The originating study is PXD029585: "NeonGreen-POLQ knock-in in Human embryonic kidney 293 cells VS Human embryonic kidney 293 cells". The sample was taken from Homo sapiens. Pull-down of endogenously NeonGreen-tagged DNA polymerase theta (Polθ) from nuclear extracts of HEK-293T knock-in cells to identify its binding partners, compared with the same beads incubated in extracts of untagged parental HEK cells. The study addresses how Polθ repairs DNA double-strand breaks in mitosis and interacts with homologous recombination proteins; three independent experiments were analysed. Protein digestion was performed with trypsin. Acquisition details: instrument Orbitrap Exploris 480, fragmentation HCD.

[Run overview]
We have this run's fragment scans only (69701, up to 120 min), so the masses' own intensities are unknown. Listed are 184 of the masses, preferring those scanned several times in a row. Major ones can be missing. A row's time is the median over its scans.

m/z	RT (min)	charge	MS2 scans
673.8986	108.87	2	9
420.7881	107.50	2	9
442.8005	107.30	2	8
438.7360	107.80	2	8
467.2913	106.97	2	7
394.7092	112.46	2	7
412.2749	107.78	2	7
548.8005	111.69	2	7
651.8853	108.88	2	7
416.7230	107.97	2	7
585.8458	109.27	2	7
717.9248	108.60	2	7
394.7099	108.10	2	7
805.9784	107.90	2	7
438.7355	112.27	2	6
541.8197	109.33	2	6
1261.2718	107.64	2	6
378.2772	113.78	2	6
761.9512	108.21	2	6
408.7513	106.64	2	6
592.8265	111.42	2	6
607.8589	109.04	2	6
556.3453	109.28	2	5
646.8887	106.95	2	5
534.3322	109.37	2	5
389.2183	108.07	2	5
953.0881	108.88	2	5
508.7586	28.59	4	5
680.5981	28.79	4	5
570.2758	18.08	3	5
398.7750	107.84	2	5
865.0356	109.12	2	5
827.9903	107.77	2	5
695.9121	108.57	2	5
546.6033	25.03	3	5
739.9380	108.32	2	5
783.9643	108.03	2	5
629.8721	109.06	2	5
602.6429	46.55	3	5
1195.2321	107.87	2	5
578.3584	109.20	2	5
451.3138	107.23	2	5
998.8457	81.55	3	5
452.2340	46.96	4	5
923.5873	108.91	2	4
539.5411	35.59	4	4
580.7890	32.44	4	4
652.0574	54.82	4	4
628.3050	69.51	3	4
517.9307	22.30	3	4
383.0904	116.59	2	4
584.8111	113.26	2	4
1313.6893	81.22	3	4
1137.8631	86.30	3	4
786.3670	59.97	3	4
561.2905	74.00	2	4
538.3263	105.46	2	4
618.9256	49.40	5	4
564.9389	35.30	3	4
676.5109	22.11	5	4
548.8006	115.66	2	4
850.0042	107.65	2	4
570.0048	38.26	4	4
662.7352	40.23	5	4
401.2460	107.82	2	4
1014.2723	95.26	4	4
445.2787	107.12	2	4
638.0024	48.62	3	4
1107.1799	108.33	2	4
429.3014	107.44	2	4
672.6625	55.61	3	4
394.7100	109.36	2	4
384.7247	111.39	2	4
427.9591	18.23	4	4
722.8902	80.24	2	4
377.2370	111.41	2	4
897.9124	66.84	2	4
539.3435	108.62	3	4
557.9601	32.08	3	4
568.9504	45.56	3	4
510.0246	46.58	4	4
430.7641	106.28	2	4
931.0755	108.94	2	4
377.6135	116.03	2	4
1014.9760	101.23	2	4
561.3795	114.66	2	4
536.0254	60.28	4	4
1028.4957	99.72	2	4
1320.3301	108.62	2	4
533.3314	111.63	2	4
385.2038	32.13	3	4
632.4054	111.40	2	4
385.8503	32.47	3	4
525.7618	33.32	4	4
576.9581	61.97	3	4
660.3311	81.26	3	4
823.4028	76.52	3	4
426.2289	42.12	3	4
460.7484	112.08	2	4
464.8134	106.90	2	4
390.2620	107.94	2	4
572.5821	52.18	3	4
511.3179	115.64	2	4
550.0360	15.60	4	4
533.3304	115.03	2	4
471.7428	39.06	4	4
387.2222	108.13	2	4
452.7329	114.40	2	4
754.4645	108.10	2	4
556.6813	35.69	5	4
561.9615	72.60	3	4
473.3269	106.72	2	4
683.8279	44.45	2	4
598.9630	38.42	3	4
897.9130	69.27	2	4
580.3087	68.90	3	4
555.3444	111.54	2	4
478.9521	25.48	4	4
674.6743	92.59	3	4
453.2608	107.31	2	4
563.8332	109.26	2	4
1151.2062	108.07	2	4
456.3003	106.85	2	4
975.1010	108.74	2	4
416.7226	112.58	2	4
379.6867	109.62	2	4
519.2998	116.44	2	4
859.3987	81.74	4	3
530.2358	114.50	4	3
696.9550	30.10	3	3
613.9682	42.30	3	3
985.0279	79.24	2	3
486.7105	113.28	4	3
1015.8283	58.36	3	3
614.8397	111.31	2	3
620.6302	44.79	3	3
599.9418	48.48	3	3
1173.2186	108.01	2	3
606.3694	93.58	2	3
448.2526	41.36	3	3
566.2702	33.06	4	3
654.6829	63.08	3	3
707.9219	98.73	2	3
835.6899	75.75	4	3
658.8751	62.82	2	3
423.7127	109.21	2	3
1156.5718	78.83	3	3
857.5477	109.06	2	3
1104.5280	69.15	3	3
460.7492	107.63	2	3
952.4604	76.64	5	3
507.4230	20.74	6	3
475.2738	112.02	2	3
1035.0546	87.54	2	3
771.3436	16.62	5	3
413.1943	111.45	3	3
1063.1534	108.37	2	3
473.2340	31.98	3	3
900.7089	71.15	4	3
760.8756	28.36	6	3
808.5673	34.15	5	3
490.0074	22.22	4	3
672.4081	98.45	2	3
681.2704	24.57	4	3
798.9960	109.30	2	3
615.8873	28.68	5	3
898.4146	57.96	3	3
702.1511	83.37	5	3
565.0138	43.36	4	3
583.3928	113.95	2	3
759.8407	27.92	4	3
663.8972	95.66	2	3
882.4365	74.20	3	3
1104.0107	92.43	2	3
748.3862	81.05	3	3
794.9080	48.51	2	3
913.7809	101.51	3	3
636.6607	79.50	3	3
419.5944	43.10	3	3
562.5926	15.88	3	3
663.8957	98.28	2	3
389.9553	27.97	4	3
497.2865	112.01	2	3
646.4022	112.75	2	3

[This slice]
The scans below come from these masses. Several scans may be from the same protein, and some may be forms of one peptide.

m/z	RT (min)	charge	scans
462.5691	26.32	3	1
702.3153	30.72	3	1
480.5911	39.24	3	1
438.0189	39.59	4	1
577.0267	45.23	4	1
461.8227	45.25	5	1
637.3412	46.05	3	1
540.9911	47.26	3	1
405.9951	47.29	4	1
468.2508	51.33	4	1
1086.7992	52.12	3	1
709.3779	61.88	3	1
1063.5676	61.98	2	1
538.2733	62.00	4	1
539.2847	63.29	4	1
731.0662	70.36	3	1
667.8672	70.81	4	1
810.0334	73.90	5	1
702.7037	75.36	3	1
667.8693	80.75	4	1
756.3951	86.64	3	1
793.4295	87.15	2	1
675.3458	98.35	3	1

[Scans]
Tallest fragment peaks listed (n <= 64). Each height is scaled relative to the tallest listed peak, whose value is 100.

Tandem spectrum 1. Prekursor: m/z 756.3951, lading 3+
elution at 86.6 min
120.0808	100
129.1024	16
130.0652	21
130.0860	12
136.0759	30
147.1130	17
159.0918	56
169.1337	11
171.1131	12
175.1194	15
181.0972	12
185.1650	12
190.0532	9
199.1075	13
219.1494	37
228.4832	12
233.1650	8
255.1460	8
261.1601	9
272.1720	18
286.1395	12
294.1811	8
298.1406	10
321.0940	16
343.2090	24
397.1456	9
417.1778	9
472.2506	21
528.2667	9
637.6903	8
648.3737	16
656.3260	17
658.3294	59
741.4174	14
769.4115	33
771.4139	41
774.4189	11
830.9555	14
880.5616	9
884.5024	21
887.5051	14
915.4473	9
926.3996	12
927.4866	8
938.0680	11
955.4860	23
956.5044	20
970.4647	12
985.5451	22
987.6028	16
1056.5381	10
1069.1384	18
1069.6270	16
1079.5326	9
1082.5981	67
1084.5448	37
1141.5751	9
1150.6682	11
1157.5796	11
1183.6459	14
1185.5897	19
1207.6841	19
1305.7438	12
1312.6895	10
First choice: GRWQQLWETPTLLWEAPR - 0.99
From: Lipase maturation factor 2 (LMF2, Q9BU23)
Peak labels:
1082.5981	y9
658.3294	y5
159.0918	imm W
771.4139	y6
769.4115	b6
343.2090	y3
955.4860	b7
985.5451	y8
884.5024	y7
472.2506	y4
1185.5897	b9
272.1720	y2
656.3260	b5
175.1194	y1
741.4174	a6
1183.6459	y10
199.1075	TP internal
181.0972	TP-18 internal
171.1131	TP-28 internal
1157.5796	a9
298.1406	EAP internal
1312.6895	y11
528.2667	b4
417.1778	WET internal
255.1460	y2-17

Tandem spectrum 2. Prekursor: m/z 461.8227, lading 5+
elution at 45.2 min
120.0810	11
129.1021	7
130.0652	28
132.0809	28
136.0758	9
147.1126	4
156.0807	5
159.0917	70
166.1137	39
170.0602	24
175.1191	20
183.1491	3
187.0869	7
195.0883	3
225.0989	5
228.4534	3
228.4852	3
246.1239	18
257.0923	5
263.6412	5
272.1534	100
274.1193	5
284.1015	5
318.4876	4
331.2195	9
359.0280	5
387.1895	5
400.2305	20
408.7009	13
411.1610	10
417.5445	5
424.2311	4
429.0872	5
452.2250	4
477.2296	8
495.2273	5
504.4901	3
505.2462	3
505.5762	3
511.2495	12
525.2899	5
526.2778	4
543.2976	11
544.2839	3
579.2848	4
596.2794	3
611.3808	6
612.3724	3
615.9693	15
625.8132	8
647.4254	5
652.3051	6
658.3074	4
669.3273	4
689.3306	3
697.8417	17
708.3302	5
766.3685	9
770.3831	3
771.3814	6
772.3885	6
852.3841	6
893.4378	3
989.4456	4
First choice: WSWGGSLHGSPSIHSADPDRR - 0.99
From: Ensconsin (MAP7, Q14244)
Peak labels:
272.1534	y4(2+)
159.0917	imm W
166.1137	y2(2+)
175.1191	y1
246.1239	a2
697.8417	y13(2+)
615.9693	y18(3+)
408.7009	y7(2+)
511.2495	y14(3+)
543.2976	y4
411.1610	HSAD internal
766.3685	y14(2+)
331.2195	y2
477.2296	y8(2+)
625.8132	y11(2+)
263.6412	y4-17(2+)
274.1193	b2
225.0989	HS internal
417.5445	y11(3+)
525.2899	y4-18
318.4876	y8(3+)
526.2778	y4-17
669.3273	y12(2+)
689.3306	y13-17(2+)
195.0883	HG internal

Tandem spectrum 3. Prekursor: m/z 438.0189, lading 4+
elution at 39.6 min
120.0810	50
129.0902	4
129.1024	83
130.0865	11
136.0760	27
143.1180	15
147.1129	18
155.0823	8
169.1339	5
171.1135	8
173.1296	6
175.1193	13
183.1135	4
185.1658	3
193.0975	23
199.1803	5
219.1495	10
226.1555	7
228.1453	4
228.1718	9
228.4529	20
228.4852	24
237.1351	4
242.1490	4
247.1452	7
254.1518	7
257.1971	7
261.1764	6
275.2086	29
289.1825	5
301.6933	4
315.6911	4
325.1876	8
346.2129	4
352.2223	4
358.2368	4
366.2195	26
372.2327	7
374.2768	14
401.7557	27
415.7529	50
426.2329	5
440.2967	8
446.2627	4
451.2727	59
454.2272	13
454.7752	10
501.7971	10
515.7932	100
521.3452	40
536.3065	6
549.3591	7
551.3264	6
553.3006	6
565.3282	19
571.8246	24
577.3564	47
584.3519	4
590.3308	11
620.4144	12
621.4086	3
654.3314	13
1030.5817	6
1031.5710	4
First choice: ARLVHPGVAEVVFVKK - 0.99
From: Polymerase delta-interacting protein 3 (POLDIP3, Q9BY77)
Peak labels:
515.7932	b10(2+)
129.1024	y1-18
451.2727	b9(2+)
120.0810	imm F
415.7529	b8(2+)
577.3564	b5
521.3452	y4
275.2086	y2
366.2195	b7(2+)
565.3282	b11(2+)
147.1129	y1
143.1180	VA-28 internal
374.2768	y3
454.2272	PGVAE internal
620.4144	y5
130.0865	y1-17
219.1495	VF-28 internal
228.1718	VK internal
171.1135	VA internal
155.0823	PG internal
440.2967	b4
325.1876	PGVA internal
247.1452	VF internal
549.3591	a5
257.1971	y2-18
254.1518	PGV internal
1030.5817	b10
553.3006	PGVAEV internal
261.1764	y4(2+)
289.1825	b5(2+)
237.1351	VH internal
228.1453	b2
346.2129	VVF internal

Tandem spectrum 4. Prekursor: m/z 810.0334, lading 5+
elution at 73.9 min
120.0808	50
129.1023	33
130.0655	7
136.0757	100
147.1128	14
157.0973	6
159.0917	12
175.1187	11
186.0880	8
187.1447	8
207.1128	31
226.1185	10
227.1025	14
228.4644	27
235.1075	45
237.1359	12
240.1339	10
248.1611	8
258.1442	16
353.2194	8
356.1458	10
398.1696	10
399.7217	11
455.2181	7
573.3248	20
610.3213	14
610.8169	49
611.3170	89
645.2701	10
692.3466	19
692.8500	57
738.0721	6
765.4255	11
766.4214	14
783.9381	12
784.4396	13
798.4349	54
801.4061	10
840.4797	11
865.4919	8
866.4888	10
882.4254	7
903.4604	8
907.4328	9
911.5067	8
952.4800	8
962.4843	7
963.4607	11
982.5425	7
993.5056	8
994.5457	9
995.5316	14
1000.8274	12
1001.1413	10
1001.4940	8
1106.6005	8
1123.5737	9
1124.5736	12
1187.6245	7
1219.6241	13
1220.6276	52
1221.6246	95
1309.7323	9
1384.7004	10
First choice: GVTIPYRPKPSSSPVIFAGGQAYTIQGQYAIPQPDLTK - 0.90
From: a variant or close relative of Poly(rC)-binding protein 2 (PCBP2, Q15366)
Peak labels:
136.0757	imm Y
798.4349	y7
120.0808	imm F
129.1023	a2
573.3248	y5
258.1442	b3
147.1128	y1
784.4396	b15(2+)+i
783.9381	b15(2+)
840.4797	b16(2+)
399.7217	y7(2+)
866.4888	b8-18
240.1339	b3-18
353.2194	b4-18
186.0880	AGG internal
248.1611	y2
911.5067	y8
1187.6245	b23(2+)
157.0973	b2

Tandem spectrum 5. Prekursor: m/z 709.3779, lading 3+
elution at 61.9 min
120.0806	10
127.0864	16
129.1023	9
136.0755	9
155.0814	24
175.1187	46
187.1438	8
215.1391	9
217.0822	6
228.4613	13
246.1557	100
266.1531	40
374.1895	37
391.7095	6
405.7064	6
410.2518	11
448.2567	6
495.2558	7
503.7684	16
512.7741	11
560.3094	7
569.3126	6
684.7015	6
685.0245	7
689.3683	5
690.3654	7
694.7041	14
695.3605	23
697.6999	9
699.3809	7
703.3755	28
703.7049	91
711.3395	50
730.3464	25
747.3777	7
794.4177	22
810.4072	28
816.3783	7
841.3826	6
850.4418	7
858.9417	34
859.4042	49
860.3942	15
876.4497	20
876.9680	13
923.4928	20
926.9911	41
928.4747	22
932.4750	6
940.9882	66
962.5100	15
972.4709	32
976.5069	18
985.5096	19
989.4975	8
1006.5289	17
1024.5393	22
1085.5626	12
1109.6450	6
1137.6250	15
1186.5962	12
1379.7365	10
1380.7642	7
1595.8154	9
First choice: GPVREGDVLTLLESEREAR - 0.99
From: Small ribosomal subunit protein eS28 (RPS28, P62857)
Peak labels:
246.1557	y2
703.7049	p-17(3+)
940.9882	b17(2+)
711.3395	b7
175.1187	y1
266.1531	y4(2+)
374.1895	y6(2+)
858.9417	y15(2+)
972.4709	y8-17
810.4072	b8
703.3755	p-18(3+)
730.3464	y6-17
155.0814	b2
1024.5393	b10
794.4177	y14(2+)
928.4747	y16-17(2+)
923.4928	b9
976.5069	b18(2+)
1006.5289	b10-18
503.7684	b10-18(2+)
127.0864	a2
1137.6250	b11
1186.5962	y10-17
1085.5626	y9-17
512.7741	b10(2+)
410.2518	b4
1379.7365	b13
1595.8154	b15
215.1391	LT internal
989.4975	y8
187.1438	LT-28 internal
699.3809	y12-18(2+)
690.3654	y18(3+)
560.3094	b11-18(2+)
495.2558	y8(2+)
747.3777	y6
932.4750	b17-17(2+)
569.3126	b11(2+)
217.0822	ES internal
405.7064	b8(2+)

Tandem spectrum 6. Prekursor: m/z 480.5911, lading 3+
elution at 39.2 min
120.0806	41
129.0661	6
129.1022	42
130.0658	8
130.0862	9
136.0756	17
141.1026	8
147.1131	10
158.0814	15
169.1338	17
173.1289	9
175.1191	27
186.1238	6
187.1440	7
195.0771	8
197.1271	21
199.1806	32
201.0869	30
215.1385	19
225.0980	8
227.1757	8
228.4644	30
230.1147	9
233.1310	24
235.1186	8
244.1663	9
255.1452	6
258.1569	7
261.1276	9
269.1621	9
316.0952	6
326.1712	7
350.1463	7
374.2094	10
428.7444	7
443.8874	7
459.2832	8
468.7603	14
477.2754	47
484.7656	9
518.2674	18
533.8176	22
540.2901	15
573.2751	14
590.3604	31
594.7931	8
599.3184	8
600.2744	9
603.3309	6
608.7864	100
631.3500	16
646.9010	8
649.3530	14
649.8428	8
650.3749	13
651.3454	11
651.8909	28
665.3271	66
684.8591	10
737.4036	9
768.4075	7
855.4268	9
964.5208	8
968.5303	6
First choice: EITQLSHLGQGTR - 0.90
From: Non-receptor tyrosine-protein kinase TYK2 (TYK2, P29597)
Peak labels:
175.1191	y1
215.1385	a2
518.2674	y5
631.3500	y6
484.7656	y9(2+)
599.3184	y11(2+)
768.4075	y7
258.1569	y2-18
326.1712	b3-18
968.5303	y9

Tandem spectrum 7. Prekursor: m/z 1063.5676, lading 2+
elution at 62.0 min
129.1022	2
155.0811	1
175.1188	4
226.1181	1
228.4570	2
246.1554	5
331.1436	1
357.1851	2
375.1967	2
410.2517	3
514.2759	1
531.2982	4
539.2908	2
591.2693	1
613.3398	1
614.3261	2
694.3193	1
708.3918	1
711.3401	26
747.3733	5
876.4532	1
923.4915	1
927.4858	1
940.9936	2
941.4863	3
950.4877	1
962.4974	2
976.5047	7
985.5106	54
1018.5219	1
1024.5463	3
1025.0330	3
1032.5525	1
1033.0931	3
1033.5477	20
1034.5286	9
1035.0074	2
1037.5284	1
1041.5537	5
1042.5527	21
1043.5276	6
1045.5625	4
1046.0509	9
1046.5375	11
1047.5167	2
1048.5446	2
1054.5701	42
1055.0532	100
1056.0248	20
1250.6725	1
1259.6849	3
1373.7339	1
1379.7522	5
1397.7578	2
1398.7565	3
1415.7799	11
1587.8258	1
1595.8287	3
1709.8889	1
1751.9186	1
Same neutral mass as scan 5, at another charge and at about the same time. The peaks in common include scan 5's b10, b13, b15, b17(2+), b18(2+), y1, y2 and y6.
First choice: GPVREGDVLTLLESEREAR - 0.99
From: Small ribosomal subunit protein eS28 (RPS28, P62857)
Peak labels:
1055.0532	p-17(2+)
1054.5701	p-18(2+)
711.3401	b7
1415.7799	y12
976.5047	b18(2+)
747.3733	y6
1379.7522	b13
246.1554	y2
531.2982	y4
175.1188	y1
1398.7565	y12-17
1024.5463	b10
1595.8287	b15
410.2517	b4
375.1967	y3
539.2908	b5
940.9936	b17(2+)
357.1851	y3-18
1397.7578	y12-18
708.3918	y12(2+)
1751.9186	b16
876.4532	b16(2+)
1587.8258	y14
514.2759	y4-17
923.4915	b9
155.0811	b2
694.3193	b7-17

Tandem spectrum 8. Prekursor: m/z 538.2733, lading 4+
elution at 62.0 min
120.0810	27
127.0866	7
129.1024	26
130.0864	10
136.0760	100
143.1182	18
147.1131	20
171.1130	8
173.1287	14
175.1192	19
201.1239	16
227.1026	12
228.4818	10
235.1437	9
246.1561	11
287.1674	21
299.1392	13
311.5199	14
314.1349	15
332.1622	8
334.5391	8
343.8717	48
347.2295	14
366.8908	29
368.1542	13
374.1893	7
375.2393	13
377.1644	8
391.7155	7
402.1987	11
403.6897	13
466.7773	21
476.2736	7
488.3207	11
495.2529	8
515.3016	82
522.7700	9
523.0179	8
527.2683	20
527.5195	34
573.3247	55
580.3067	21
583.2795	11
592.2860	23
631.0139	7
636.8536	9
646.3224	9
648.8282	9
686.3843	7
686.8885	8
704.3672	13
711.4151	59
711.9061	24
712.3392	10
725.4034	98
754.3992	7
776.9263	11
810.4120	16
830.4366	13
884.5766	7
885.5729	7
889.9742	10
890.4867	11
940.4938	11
First choice: GPVREGDVLTLLESEREAR with an aluminium ion in place of three protons (+23.958 Da) (unlocalised) - 0.40; something else - 0.60
From: Small ribosomal subunit protein eS28 (RPS28, P62857), if the peptide is right
Peak labels:
175.1192	y1
368.1542	b7(2+)
246.1561	y2
495.2529	y8(2+)
127.0866	a2
374.1893	y6(2+)

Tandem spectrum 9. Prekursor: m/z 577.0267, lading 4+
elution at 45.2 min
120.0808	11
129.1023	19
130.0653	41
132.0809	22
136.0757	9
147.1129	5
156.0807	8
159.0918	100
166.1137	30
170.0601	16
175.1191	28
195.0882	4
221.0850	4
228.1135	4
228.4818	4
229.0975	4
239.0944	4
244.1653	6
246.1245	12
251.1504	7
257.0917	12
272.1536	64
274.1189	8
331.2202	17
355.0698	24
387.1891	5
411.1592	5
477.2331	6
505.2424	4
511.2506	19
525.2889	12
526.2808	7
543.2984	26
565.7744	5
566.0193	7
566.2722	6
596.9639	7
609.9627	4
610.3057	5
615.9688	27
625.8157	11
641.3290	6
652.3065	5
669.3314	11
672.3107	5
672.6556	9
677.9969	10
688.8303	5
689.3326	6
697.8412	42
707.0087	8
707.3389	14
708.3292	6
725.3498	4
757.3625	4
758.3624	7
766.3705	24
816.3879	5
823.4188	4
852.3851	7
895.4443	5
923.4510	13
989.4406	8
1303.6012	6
Same neutral mass as scan 2, at another charge and at about the same time. Recurring here: scan 2's y4(2+), y8(2+), y11(2+), y12(2+), y13(2+), y14(2+), y14(3+) and y18(3+).
First choice: WSWGGSLHGSPSIHSADPDRR - 0.99
From: Ensconsin (MAP7, Q14244)
Peak labels:
159.0918	imm W
272.1536	y4(2+)
697.8412	y13(2+)
166.1137	y2(2+)
175.1191	y1
615.9688	y18(3+)
543.2984	y4
766.3705	y14(2+)
511.2506	y14(3+)
331.2202	y2
707.3389	y20(3+)+i
923.4510	y18(2+)
246.1245	a2
525.2889	y4-18
625.8157	y11(2+)
669.3314	y12(2+)
677.9969	y19(3+)
274.1189	b2
707.0087	y20(3+)
596.9639	y17(3+)
251.1504	LH internal
477.2331	y8(2+)
689.3326	y13-17(2+)
688.8303	y13-18(2+)
411.1592	HSAD internal
195.0882	HG internal
757.3625	y14-18(2+)

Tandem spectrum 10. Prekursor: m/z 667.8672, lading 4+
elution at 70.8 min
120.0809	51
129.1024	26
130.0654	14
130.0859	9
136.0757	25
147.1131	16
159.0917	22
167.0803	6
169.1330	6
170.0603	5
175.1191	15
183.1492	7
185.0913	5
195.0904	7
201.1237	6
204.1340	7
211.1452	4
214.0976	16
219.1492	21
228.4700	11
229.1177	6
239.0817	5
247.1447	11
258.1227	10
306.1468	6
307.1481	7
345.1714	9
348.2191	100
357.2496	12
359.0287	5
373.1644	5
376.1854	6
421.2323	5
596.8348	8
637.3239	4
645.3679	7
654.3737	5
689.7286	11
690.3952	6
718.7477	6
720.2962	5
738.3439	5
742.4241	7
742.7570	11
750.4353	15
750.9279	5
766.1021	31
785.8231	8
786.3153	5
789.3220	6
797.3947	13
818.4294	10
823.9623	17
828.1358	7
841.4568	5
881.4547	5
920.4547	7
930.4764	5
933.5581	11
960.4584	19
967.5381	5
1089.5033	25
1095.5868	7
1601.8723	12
First choice: WWAASPAPARLPSSLLGPDPRPGLR - 0.90
From: LEM domain-containing protein 2 (LEMD2, Q8NC56)
Peak labels:
348.2191	y6(2+)
766.1021	y23(3+)
159.0917	imm W
175.1191	y1
742.7570	y22(3+)+i
689.7286	y20(3+)
345.1714	a2
920.4547	b9-18
828.1358	y24(3+)
742.4241	y22(3+)
718.7477	y21(3+)
373.1644	b2
Another precursor seems to contribute: VFEYMSYLQR, charge 2, m/z 668.32; its peaks: b2 247.1447, b3 376.1854, y6 797.3947, y7 960.4584, y8 1089.5033

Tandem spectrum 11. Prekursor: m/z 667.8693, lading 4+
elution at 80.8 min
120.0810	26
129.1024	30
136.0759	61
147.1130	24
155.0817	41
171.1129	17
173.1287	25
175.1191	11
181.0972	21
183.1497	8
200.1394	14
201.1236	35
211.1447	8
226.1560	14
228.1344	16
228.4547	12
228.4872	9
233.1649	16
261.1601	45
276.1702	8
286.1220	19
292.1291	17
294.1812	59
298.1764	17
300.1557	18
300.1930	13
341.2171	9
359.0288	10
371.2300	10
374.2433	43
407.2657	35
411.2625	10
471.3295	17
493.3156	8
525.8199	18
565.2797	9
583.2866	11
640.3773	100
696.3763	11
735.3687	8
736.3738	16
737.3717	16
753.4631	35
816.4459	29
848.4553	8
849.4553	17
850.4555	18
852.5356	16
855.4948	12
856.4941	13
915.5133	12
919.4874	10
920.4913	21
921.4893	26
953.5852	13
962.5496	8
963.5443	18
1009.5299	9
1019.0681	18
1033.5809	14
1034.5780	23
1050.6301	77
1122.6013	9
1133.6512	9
First choice: YQNLLPLFVGHNMLLVSEEPKVK - 0.90
From: Large ribosomal subunit protein uL10m (MRPL10, Q7Z7H8)
Peak labels:
136.0759	imm Y
129.1024	y1-18
816.4459	y7
120.0810	imm F
147.1130	y1
1019.0681	y18(2+)
471.3295	y4
292.1291	b2
915.5133	y8

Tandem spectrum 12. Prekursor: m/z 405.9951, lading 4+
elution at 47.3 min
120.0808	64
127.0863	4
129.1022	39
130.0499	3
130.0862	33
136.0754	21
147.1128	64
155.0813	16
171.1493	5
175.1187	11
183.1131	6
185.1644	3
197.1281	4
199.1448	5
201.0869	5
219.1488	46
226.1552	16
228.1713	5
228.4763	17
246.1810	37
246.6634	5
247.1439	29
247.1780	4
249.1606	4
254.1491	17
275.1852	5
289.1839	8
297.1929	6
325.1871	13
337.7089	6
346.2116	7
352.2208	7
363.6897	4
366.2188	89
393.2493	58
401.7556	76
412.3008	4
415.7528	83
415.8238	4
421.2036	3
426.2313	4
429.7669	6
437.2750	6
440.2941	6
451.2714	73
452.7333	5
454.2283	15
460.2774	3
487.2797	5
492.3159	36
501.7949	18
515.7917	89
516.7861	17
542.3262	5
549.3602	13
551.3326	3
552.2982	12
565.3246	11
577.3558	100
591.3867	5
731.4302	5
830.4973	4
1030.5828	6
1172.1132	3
Relative to scan 3, the neutral mass is about 128.10 Da lighter. Recurring here: scan 3's b5(2+), b7(2+), b8(2+), b9(2+), b10, b10(2+), b11(2+) and y1. Shifted by that mass, divided by the ion's charge: that scan's y3 to 246.1810 (y2 here), y4 to 393.2493 (y3 here), y4(2+) to 197.1281 (y3(2+) here), y5 to 492.3159 (y4 here).
First choice: ARLVHPGVAEVVFVK - 0.99
From: Polymerase delta-interacting protein 3 (POLDIP3, Q9BY77)
Peak labels:
577.3558	b5
366.2188	b7(2+)
515.7917	b10(2+)
415.7528	b8(2+)
451.2714	b9(2+)
120.0808	imm F
147.1128	y1
393.2493	y3
219.1488	VF-28 internal
129.1022	y1-18
246.1810	y2
492.3159	y4
130.0862	y1-17
247.1439	VF internal
254.1491	PGV internal
155.0813	PG internal
454.2283	PGVAE internal
549.3602	a5
325.1871	PGVA internal
565.3246	b11(2+)
289.1839	b5(2+)
346.2116	VVF internal
1030.5828	b10
440.2941	b4
337.7089	b6(2+)
591.3867	y5
171.1493	VV-28 internal
228.1713	y2-18
199.1448	VV internal
201.0869	AE internal
246.6634	y4(2+)
731.4302	b7
830.4973	b8
197.1281	y3(2+)
127.0863	PG-28 internal
412.3008	a4

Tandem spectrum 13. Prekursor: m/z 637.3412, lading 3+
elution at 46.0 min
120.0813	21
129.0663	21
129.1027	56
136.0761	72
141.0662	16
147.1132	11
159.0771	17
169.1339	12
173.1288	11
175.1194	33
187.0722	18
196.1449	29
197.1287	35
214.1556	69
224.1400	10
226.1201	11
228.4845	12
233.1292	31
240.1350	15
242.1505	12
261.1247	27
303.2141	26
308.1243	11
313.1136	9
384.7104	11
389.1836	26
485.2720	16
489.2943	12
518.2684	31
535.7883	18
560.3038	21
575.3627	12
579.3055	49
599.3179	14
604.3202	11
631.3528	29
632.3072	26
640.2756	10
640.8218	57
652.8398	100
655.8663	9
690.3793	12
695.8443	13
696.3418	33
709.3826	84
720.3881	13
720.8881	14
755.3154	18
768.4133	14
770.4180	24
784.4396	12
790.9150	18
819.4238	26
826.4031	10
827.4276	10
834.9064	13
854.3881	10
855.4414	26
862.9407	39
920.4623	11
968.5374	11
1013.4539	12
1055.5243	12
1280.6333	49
Relative to scan 6, this peptide measures about 470.25 Da heavier. Shared peaks include that scan's y1, y5, y6, y7, y9 and y11(2+).
First choice: VDQKEITQLSHLGQGTR - 0.90
From: Non-receptor tyrosine-protein kinase TYK2 (TYK2, P29597)
Peak labels:
175.1194	y1
518.2684	y5
631.3528	y6
855.4414	y8
720.8881	y13(2+)+i
768.4133	y7
599.3179	y11(2+)
720.3881	y13(2+)
784.4396	y14(2+)
968.5374	y9
384.7104	y7(2+)
604.3202	y16(3+)
655.8663	y12(2+)

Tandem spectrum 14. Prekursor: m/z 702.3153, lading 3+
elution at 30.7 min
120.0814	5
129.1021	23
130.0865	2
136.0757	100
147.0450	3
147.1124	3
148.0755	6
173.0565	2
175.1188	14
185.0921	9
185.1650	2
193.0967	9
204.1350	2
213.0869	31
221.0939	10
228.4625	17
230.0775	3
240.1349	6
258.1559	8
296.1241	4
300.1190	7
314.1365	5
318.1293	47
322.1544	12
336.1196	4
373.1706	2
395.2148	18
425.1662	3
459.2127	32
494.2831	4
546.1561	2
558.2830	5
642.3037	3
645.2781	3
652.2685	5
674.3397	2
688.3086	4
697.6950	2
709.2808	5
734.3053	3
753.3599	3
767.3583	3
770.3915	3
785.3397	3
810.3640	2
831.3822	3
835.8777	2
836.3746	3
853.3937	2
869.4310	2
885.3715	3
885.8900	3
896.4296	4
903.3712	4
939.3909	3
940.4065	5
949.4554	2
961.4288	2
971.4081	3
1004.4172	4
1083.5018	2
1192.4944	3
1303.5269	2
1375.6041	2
First choice: EKDSVM(ox)SANGKPDPDTVPDS - 0.60; something else - 0.40
From: Large ribosomal subunit protein uL10m (MRPL10, Q7Z7H8), if the peptide is right
Peak labels:
318.1293	y3
300.1190	y3-18
240.1349	b2-18
688.3086	b13(2+)
885.8900	b17-17(2+)
836.3746	b16-17(2+)
785.3397	b15-18(2+)
373.1706	b3
835.8777	b16-18(2+)
1375.6041	b13

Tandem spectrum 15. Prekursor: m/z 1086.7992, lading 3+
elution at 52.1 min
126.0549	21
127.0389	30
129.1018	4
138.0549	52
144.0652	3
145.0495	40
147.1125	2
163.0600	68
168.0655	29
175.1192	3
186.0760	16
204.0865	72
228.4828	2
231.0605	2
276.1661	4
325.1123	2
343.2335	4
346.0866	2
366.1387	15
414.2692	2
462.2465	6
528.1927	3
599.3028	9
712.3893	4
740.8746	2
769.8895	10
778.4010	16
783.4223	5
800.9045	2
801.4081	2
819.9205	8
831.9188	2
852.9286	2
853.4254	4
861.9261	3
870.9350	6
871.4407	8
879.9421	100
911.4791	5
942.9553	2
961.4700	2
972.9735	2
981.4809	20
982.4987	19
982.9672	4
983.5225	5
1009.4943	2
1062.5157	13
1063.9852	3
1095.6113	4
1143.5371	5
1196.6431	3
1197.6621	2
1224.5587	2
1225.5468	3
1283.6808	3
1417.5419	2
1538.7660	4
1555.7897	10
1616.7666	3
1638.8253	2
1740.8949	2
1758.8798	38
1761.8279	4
First choice: SAN(HexNAc2Hex8)STLAQALHWTR - 0.90
From: Lipase maturation factor 2 (LMF2, Q9BU23)
Peak labels:
879.9421	Y1(2+)
204.0865	ox HexNAc
138.0549	ox HexNAc fragment
1758.8798	Y1
168.0655	ox HexNAc-2H2O
981.4809	Y2(2+)
778.4010	Y0(2+)
186.0760	ox HexNAc-H2O
366.1387	ox HexHexNAc
1062.5157	Y3(2+)
1555.7897	Y0
599.3028	y4
462.2465	y3
911.4791	y7
1143.5371	Y4(2+)
783.4223	y6
1095.6113	y9
276.1661	y2
712.3893	y5
144.0652	ox HexNAc fragment
528.1927	ox Hex2HexNAc
1283.6808	y11
175.1192	y1
1196.6431	y10
1224.5587	Y5(2+)

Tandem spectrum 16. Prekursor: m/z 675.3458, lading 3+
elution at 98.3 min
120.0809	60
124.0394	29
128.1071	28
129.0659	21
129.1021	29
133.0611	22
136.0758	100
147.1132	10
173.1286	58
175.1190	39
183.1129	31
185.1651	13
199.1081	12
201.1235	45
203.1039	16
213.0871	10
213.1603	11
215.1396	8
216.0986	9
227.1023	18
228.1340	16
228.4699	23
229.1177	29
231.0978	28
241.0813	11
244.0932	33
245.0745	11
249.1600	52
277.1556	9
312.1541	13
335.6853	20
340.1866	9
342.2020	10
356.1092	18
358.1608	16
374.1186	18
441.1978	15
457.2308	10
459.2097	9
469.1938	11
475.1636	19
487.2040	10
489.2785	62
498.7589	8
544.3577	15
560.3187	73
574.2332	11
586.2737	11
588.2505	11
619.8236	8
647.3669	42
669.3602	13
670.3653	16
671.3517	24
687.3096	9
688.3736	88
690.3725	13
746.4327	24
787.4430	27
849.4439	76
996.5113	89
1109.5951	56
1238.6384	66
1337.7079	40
First choice: VTEEDIVELFCVCGALKR - 0.99
From: Polymerase delta-interacting protein 3 (POLDIP3, Q9BY77)
Peak labels:
996.5113	y9
849.4439	y8
1238.6384	y11
120.0809	imm F
173.1286	a2
1109.5951	y10
201.1235	b2
647.3669	y6
1337.7079	y12
175.1190	y1
183.1129	b2-18
229.1177	DI internal
231.0978	TE internal
746.4327	y7
129.0659	GA internal
475.1636	TEED internal
356.1092	EED-18 internal
374.1186	EED internal
358.1608	EDI internal
203.1039	TE-28 internal
544.3577	y5
441.1978	b4-18
312.1541	b3-18
185.1651	IV-28 internal
669.3602	y12(2+)
574.2332	b5
213.1603	IV internal
245.0745	ED internal
342.2020	IVE internal
457.2308	EDIV internal
487.2040	EEDI internal
213.0871	TE-18 internal
459.2097	b4
619.8236	y11(2+)
498.7589	y9(2+)

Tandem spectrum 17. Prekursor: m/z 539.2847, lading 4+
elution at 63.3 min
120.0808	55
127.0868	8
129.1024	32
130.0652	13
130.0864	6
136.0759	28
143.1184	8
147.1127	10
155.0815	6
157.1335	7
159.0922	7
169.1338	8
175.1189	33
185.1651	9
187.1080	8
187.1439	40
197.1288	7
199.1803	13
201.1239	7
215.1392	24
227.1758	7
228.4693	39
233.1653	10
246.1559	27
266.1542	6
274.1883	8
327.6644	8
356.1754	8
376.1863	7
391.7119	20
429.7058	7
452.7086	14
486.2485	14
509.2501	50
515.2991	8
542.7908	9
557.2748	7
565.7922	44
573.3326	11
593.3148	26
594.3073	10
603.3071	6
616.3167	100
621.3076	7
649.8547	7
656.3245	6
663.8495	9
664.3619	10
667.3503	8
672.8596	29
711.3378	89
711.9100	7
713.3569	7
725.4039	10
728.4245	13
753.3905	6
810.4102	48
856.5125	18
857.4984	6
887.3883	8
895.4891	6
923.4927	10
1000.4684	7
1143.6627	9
Against scan 7, this peptide measures about 27.99 Da heavier. Recurring here: scan 7's b2, b7, b9, y1 and y2.
First choice: GPVREGDVLTLLES(fo)EREAR - 0.85; something else - 0.15
From: Small ribosomal subunit protein eS28 (RPS28, P62857)
Peak labels:
616.3167	y10(2+)
711.3378	b7
509.2501	y8(2+)
810.4102	b8
565.7922	y9(2+)
187.1439	LT-28 internal
175.1189	y1
672.8596	y11(2+)
246.1559	y2
215.1392	LT internal
452.7086	y7(2+)
199.1803	LL-28 internal
923.4927	b9
663.8495	y11-18(2+)
667.3503	y17(3+)
127.0868	a2
887.3883	y7-17
169.1338	PV-28 internal
356.1754	b7(2+)
197.1288	PV internal
1000.4684	y8-17
227.1758	LL internal
557.2748	y9-17(2+)
155.0815	b2
266.1542	y4(2+)

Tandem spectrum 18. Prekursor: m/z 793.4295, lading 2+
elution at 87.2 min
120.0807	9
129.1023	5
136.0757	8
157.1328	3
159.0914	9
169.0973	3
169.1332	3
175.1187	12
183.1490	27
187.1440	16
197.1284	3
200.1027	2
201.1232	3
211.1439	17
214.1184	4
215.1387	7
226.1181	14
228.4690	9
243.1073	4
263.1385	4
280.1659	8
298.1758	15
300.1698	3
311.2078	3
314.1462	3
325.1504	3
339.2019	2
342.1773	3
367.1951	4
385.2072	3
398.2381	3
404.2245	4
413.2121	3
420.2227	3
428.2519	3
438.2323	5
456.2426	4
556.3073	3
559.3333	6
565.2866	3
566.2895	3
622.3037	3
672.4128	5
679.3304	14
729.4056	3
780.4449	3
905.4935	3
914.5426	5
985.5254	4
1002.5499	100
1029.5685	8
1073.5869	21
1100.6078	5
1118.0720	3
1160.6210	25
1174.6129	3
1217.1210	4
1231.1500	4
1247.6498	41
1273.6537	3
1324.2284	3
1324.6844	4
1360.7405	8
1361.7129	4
First choice: GAPLSSAPILGGWFGR - 0.99
From: NAD-dependent protein deacetylase sirtuin-7 (SIRT7, Q9NRC8)
Peak labels:
1002.5499	y9
1247.6498	y12
183.1490	PL-28 internal
1160.6210	y11
1073.5869	y10
211.1439	PL internal
298.1758	PLS internal
226.1181	b3
679.3304	y6
175.1187	y1
159.0914	imm W
120.0807	imm F
1360.7405	y13
280.1659	PLS-18 internal
985.5254	y9-17
456.2426	PLSSA internal
169.0973	AP internal
622.3037	y5
566.2895	b7-18
311.2078	a4
201.1232	LS internal
905.4935	y8
565.2866	y4
385.2072	PLSS internal
339.2019	b4

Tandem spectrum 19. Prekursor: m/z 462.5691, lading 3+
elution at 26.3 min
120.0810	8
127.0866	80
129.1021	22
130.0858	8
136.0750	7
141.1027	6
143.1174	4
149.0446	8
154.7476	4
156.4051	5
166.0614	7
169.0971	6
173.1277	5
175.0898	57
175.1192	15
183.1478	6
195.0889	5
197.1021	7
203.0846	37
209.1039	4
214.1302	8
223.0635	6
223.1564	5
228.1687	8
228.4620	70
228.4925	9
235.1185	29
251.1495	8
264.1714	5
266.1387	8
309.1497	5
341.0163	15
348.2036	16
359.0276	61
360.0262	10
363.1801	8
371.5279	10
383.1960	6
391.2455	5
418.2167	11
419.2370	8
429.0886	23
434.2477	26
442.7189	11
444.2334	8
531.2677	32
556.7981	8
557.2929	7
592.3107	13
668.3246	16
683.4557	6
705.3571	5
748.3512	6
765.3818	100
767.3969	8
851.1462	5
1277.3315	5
First choice: AMAPLHPHPAGMR - 0.99
From: Polymerase delta-interacting protein 3 (POLDIP3, Q9BY77)
Peak labels:
765.3818	y7
175.0898	a2
203.0846	b2
531.2677	y5
348.2036	PLH internal
668.3246	y6
175.1192	y1
592.3107	y11(2+)
371.5279	y10(3+)
556.7981	y10(2+)
363.1801	y3
419.2370	APLH internal
266.1387	y5(2+)
748.3512	y7-17
383.1960	y7(2+)

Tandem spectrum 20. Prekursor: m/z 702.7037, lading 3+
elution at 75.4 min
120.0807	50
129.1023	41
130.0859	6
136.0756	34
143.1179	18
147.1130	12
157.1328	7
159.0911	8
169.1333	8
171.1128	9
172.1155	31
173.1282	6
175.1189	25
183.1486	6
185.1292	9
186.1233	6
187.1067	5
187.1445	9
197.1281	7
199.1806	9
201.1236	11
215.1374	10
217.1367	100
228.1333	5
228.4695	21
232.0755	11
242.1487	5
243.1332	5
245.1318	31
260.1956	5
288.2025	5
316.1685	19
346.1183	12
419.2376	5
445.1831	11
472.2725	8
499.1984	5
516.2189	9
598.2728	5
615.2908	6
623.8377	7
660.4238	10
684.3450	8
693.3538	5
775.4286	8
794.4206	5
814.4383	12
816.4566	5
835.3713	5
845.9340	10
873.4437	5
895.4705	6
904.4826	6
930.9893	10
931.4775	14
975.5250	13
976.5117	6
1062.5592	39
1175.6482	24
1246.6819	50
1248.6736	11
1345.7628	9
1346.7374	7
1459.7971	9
First choice: MIAVCQNVALSAEDKLLMR isolated at M+1 - 0.99
From: Large ribosomal subunit protein uL10m (MRPL10, Q7Z7H8)
Peak labels:
217.1367	a2
1246.6819	y11
1062.5592	y9
245.1318	b2
175.1189	y1
1175.6482	y10
316.1685	b3
143.1179	AV-28 internal
975.5250	y8
346.1183	CQN internal
232.0755	CQ internal
445.1831	VCQN internal
201.1236	LS internal
845.9340	y15(2+)
930.9893	y17(2+)
660.4238	y5
171.1128	AV internal
185.1292	IA internal
1345.7628	y12
1459.7971	y13
623.8377	y11(2+)
157.1328	IA-28 internal
173.1282	LS-28 internal
895.4705	y16(2+)
904.4826	y7
419.2376	y3
794.4206	y14(2+)

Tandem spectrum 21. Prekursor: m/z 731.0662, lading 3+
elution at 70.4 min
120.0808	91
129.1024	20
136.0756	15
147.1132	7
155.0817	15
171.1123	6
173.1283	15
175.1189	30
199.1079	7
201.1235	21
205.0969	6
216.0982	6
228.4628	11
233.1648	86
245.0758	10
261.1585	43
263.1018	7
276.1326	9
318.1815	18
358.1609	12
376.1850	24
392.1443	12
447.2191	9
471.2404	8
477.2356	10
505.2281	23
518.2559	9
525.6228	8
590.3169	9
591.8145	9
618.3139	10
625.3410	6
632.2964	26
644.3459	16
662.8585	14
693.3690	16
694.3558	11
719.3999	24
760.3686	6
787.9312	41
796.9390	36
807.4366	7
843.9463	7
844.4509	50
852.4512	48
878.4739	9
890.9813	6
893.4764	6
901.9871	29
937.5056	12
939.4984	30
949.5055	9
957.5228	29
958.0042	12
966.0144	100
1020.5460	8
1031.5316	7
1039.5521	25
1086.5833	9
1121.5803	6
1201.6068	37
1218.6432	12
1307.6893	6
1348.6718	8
First choice: LFGAVEHLQLANSYGLFRR - 0.99
From: Lipase maturation factor 2 (LMF2, Q9BU23)
Peak labels:
966.0144	y17(2+)
120.0808	imm F
233.1648	a2
852.4512	y14(2+)
261.1585	b2
787.9312	y13(2+)
175.1189	y1
901.9871	y15(2+)
1039.5521	y18(2+)
719.3999	y12(2+)
318.1815	b3
693.3690	y18(3+)
644.3459	y17(3+)
136.0756	imm Y
662.8585	y11(2+)
937.5056	y16(2+)
276.1326	FGA internal
590.3169	y10-17(2+)
843.9463	y14-17(2+)
205.0969	FG internal
171.1123	AV internal
625.3410	y16(3+)
893.4764	y15-17(2+)
1307.6893	y11-17

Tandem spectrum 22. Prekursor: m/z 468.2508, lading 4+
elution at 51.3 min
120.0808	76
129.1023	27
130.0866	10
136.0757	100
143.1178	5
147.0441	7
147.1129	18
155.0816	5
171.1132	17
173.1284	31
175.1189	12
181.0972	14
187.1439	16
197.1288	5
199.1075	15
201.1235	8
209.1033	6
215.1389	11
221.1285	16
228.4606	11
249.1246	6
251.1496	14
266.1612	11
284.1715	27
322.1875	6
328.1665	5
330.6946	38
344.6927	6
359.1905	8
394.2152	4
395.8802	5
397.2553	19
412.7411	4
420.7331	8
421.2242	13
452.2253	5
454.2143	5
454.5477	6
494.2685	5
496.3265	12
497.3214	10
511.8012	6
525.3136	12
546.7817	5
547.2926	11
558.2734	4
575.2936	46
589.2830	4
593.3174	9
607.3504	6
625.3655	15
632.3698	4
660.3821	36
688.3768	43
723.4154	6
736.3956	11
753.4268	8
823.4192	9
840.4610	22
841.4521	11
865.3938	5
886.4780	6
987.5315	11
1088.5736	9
First choice: not identified

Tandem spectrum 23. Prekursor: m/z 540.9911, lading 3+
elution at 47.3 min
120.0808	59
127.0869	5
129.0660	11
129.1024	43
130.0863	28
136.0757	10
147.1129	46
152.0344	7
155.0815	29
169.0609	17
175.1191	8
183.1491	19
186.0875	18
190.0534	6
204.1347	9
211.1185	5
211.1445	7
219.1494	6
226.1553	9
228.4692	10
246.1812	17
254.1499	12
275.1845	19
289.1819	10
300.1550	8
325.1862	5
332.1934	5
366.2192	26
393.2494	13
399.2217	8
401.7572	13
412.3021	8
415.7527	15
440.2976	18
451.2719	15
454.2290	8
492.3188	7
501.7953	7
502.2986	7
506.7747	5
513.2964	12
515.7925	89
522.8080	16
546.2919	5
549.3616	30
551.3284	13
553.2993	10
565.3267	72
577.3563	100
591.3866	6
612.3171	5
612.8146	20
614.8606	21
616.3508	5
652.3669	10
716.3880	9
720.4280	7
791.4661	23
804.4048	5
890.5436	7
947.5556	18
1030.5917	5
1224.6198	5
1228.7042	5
The same neutral mass as scan 12, in a different charge state and at about the same time. Shared peaks include scan 12's b9(2+), b10(2+), b11(2+), y1, y2, y3, y4 and y5.
First choice: ARLVHPGVAEVVFVK - 0.99
From: Polymerase delta-interacting protein 3 (POLDIP3, Q9BY77)
Peak labels:
577.3563	b5
515.7925	b10(2+)
565.3267	b11(2+)
120.0808	imm F
147.1129	y1
129.1024	y1-18
549.3616	a5
155.0815	PG internal
130.0863	y1-17
366.2192	b7(2+)
791.4661	y7
614.8606	b12(2+)
947.5556	y9
440.2976	b4
246.1812	y2
522.8080	y10(2+)
415.7527	b8(2+)
451.2719	b9(2+)
393.2494	y3
254.1499	PGV internal
289.1819	b5(2+)
553.2993	PGVAEV internal
300.1550	VAE internal
454.2290	PGVAE internal
399.2217	VAEV internal
412.3021	a4
492.3188	y4
720.4280	y6
591.3866	y5
325.1862	PGVA internal
211.1185	b2-17
1228.7042	b12
127.0869	PG-28 internal

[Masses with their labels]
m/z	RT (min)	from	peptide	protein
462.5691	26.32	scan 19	AMAPLHPHPAGMR	POLDIP3
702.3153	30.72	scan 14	EKDSVM(ox)SANGKPDPDTVPDS (uncertain)	MRPL10, if the peptide is right
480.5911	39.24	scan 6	EITQLSHLGQGTR	TYK2
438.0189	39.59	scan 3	ARLVHPGVAEVVFVKK	POLDIP3
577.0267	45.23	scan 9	WSWGGSLHGSPSIHSADPDRR	MAP7
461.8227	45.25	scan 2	WSWGGSLHGSPSIHSADPDRR	MAP7
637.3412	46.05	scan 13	VDQKEITQLSHLGQGTR	TYK2
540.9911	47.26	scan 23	ARLVHPGVAEVVFVK	POLDIP3
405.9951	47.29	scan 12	ARLVHPGVAEVVFVK	POLDIP3
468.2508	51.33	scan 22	unknown	-
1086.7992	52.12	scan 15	SAN(HexNAc2Hex8)STLAQALHWTR	LMF2
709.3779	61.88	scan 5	GPVREGDVLTLLESEREAR	RPS28
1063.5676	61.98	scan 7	GPVREGDVLTLLESEREAR	RPS28
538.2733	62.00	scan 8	GPVREGDVLTLLESEREAR plus an aluminium ion in place of three protons (+23.958 Da), site not determined (only a guess)	RPS28, if the peptide is right
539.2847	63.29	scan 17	GPVREGDVLTLLES(fo)EREAR	RPS28
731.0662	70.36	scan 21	LFGAVEHLQLANSYGLFRR	LMF2
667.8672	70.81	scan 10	WWAASPAPARLPSSLLGPDPRPGLR	LEMD2
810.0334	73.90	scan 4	GVTIPYRPKPSSSPVIFAGGQAYTIQGQYAIPQPDLTK	a variant or close relative of PCBP2
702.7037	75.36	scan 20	MIAVCQNVALSAEDKLLMR isolated at M+1	MRPL10
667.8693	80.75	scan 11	YQNLLPLFVGHNMLLVSEEPKVK	MRPL10
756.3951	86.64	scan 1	GRWQQLWETPTLLWEAPR	LMF2
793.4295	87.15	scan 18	GAPLSSAPILGGWFGR	SIRT7
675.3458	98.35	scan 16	VTEEDIVELFCVCGALKR	POLDIP3

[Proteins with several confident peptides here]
- Scans 1, 15 and 21: 3 peptides of Lipase maturation factor 2 (LMF2, Q9BU23). These scans cover residues 52-69, 439-457 and 614-627 of its 707 residues.
- Scans 3, 12, 16, 19 and 23: 4 peptides of Polymerase delta-interacting protein 3 (POLDIP3, Q9BY77). These scans cover residues 156-168 and 291-324 of its 421 residues.
- Scans 6 and 13: 2 peptides of Non-receptor tyrosine-protein kinase TYK2 (TYK2, P29597). These scans cover residues 584-600 of its 1187 residues.
- Scans 11 and 20: 2 peptides of Large ribosomal subunit protein uL10m (MRPL10, Q7Z7H8). These scans cover residues 95-113 and 140-162 of its 261 residues. Scan 14 may belong here too.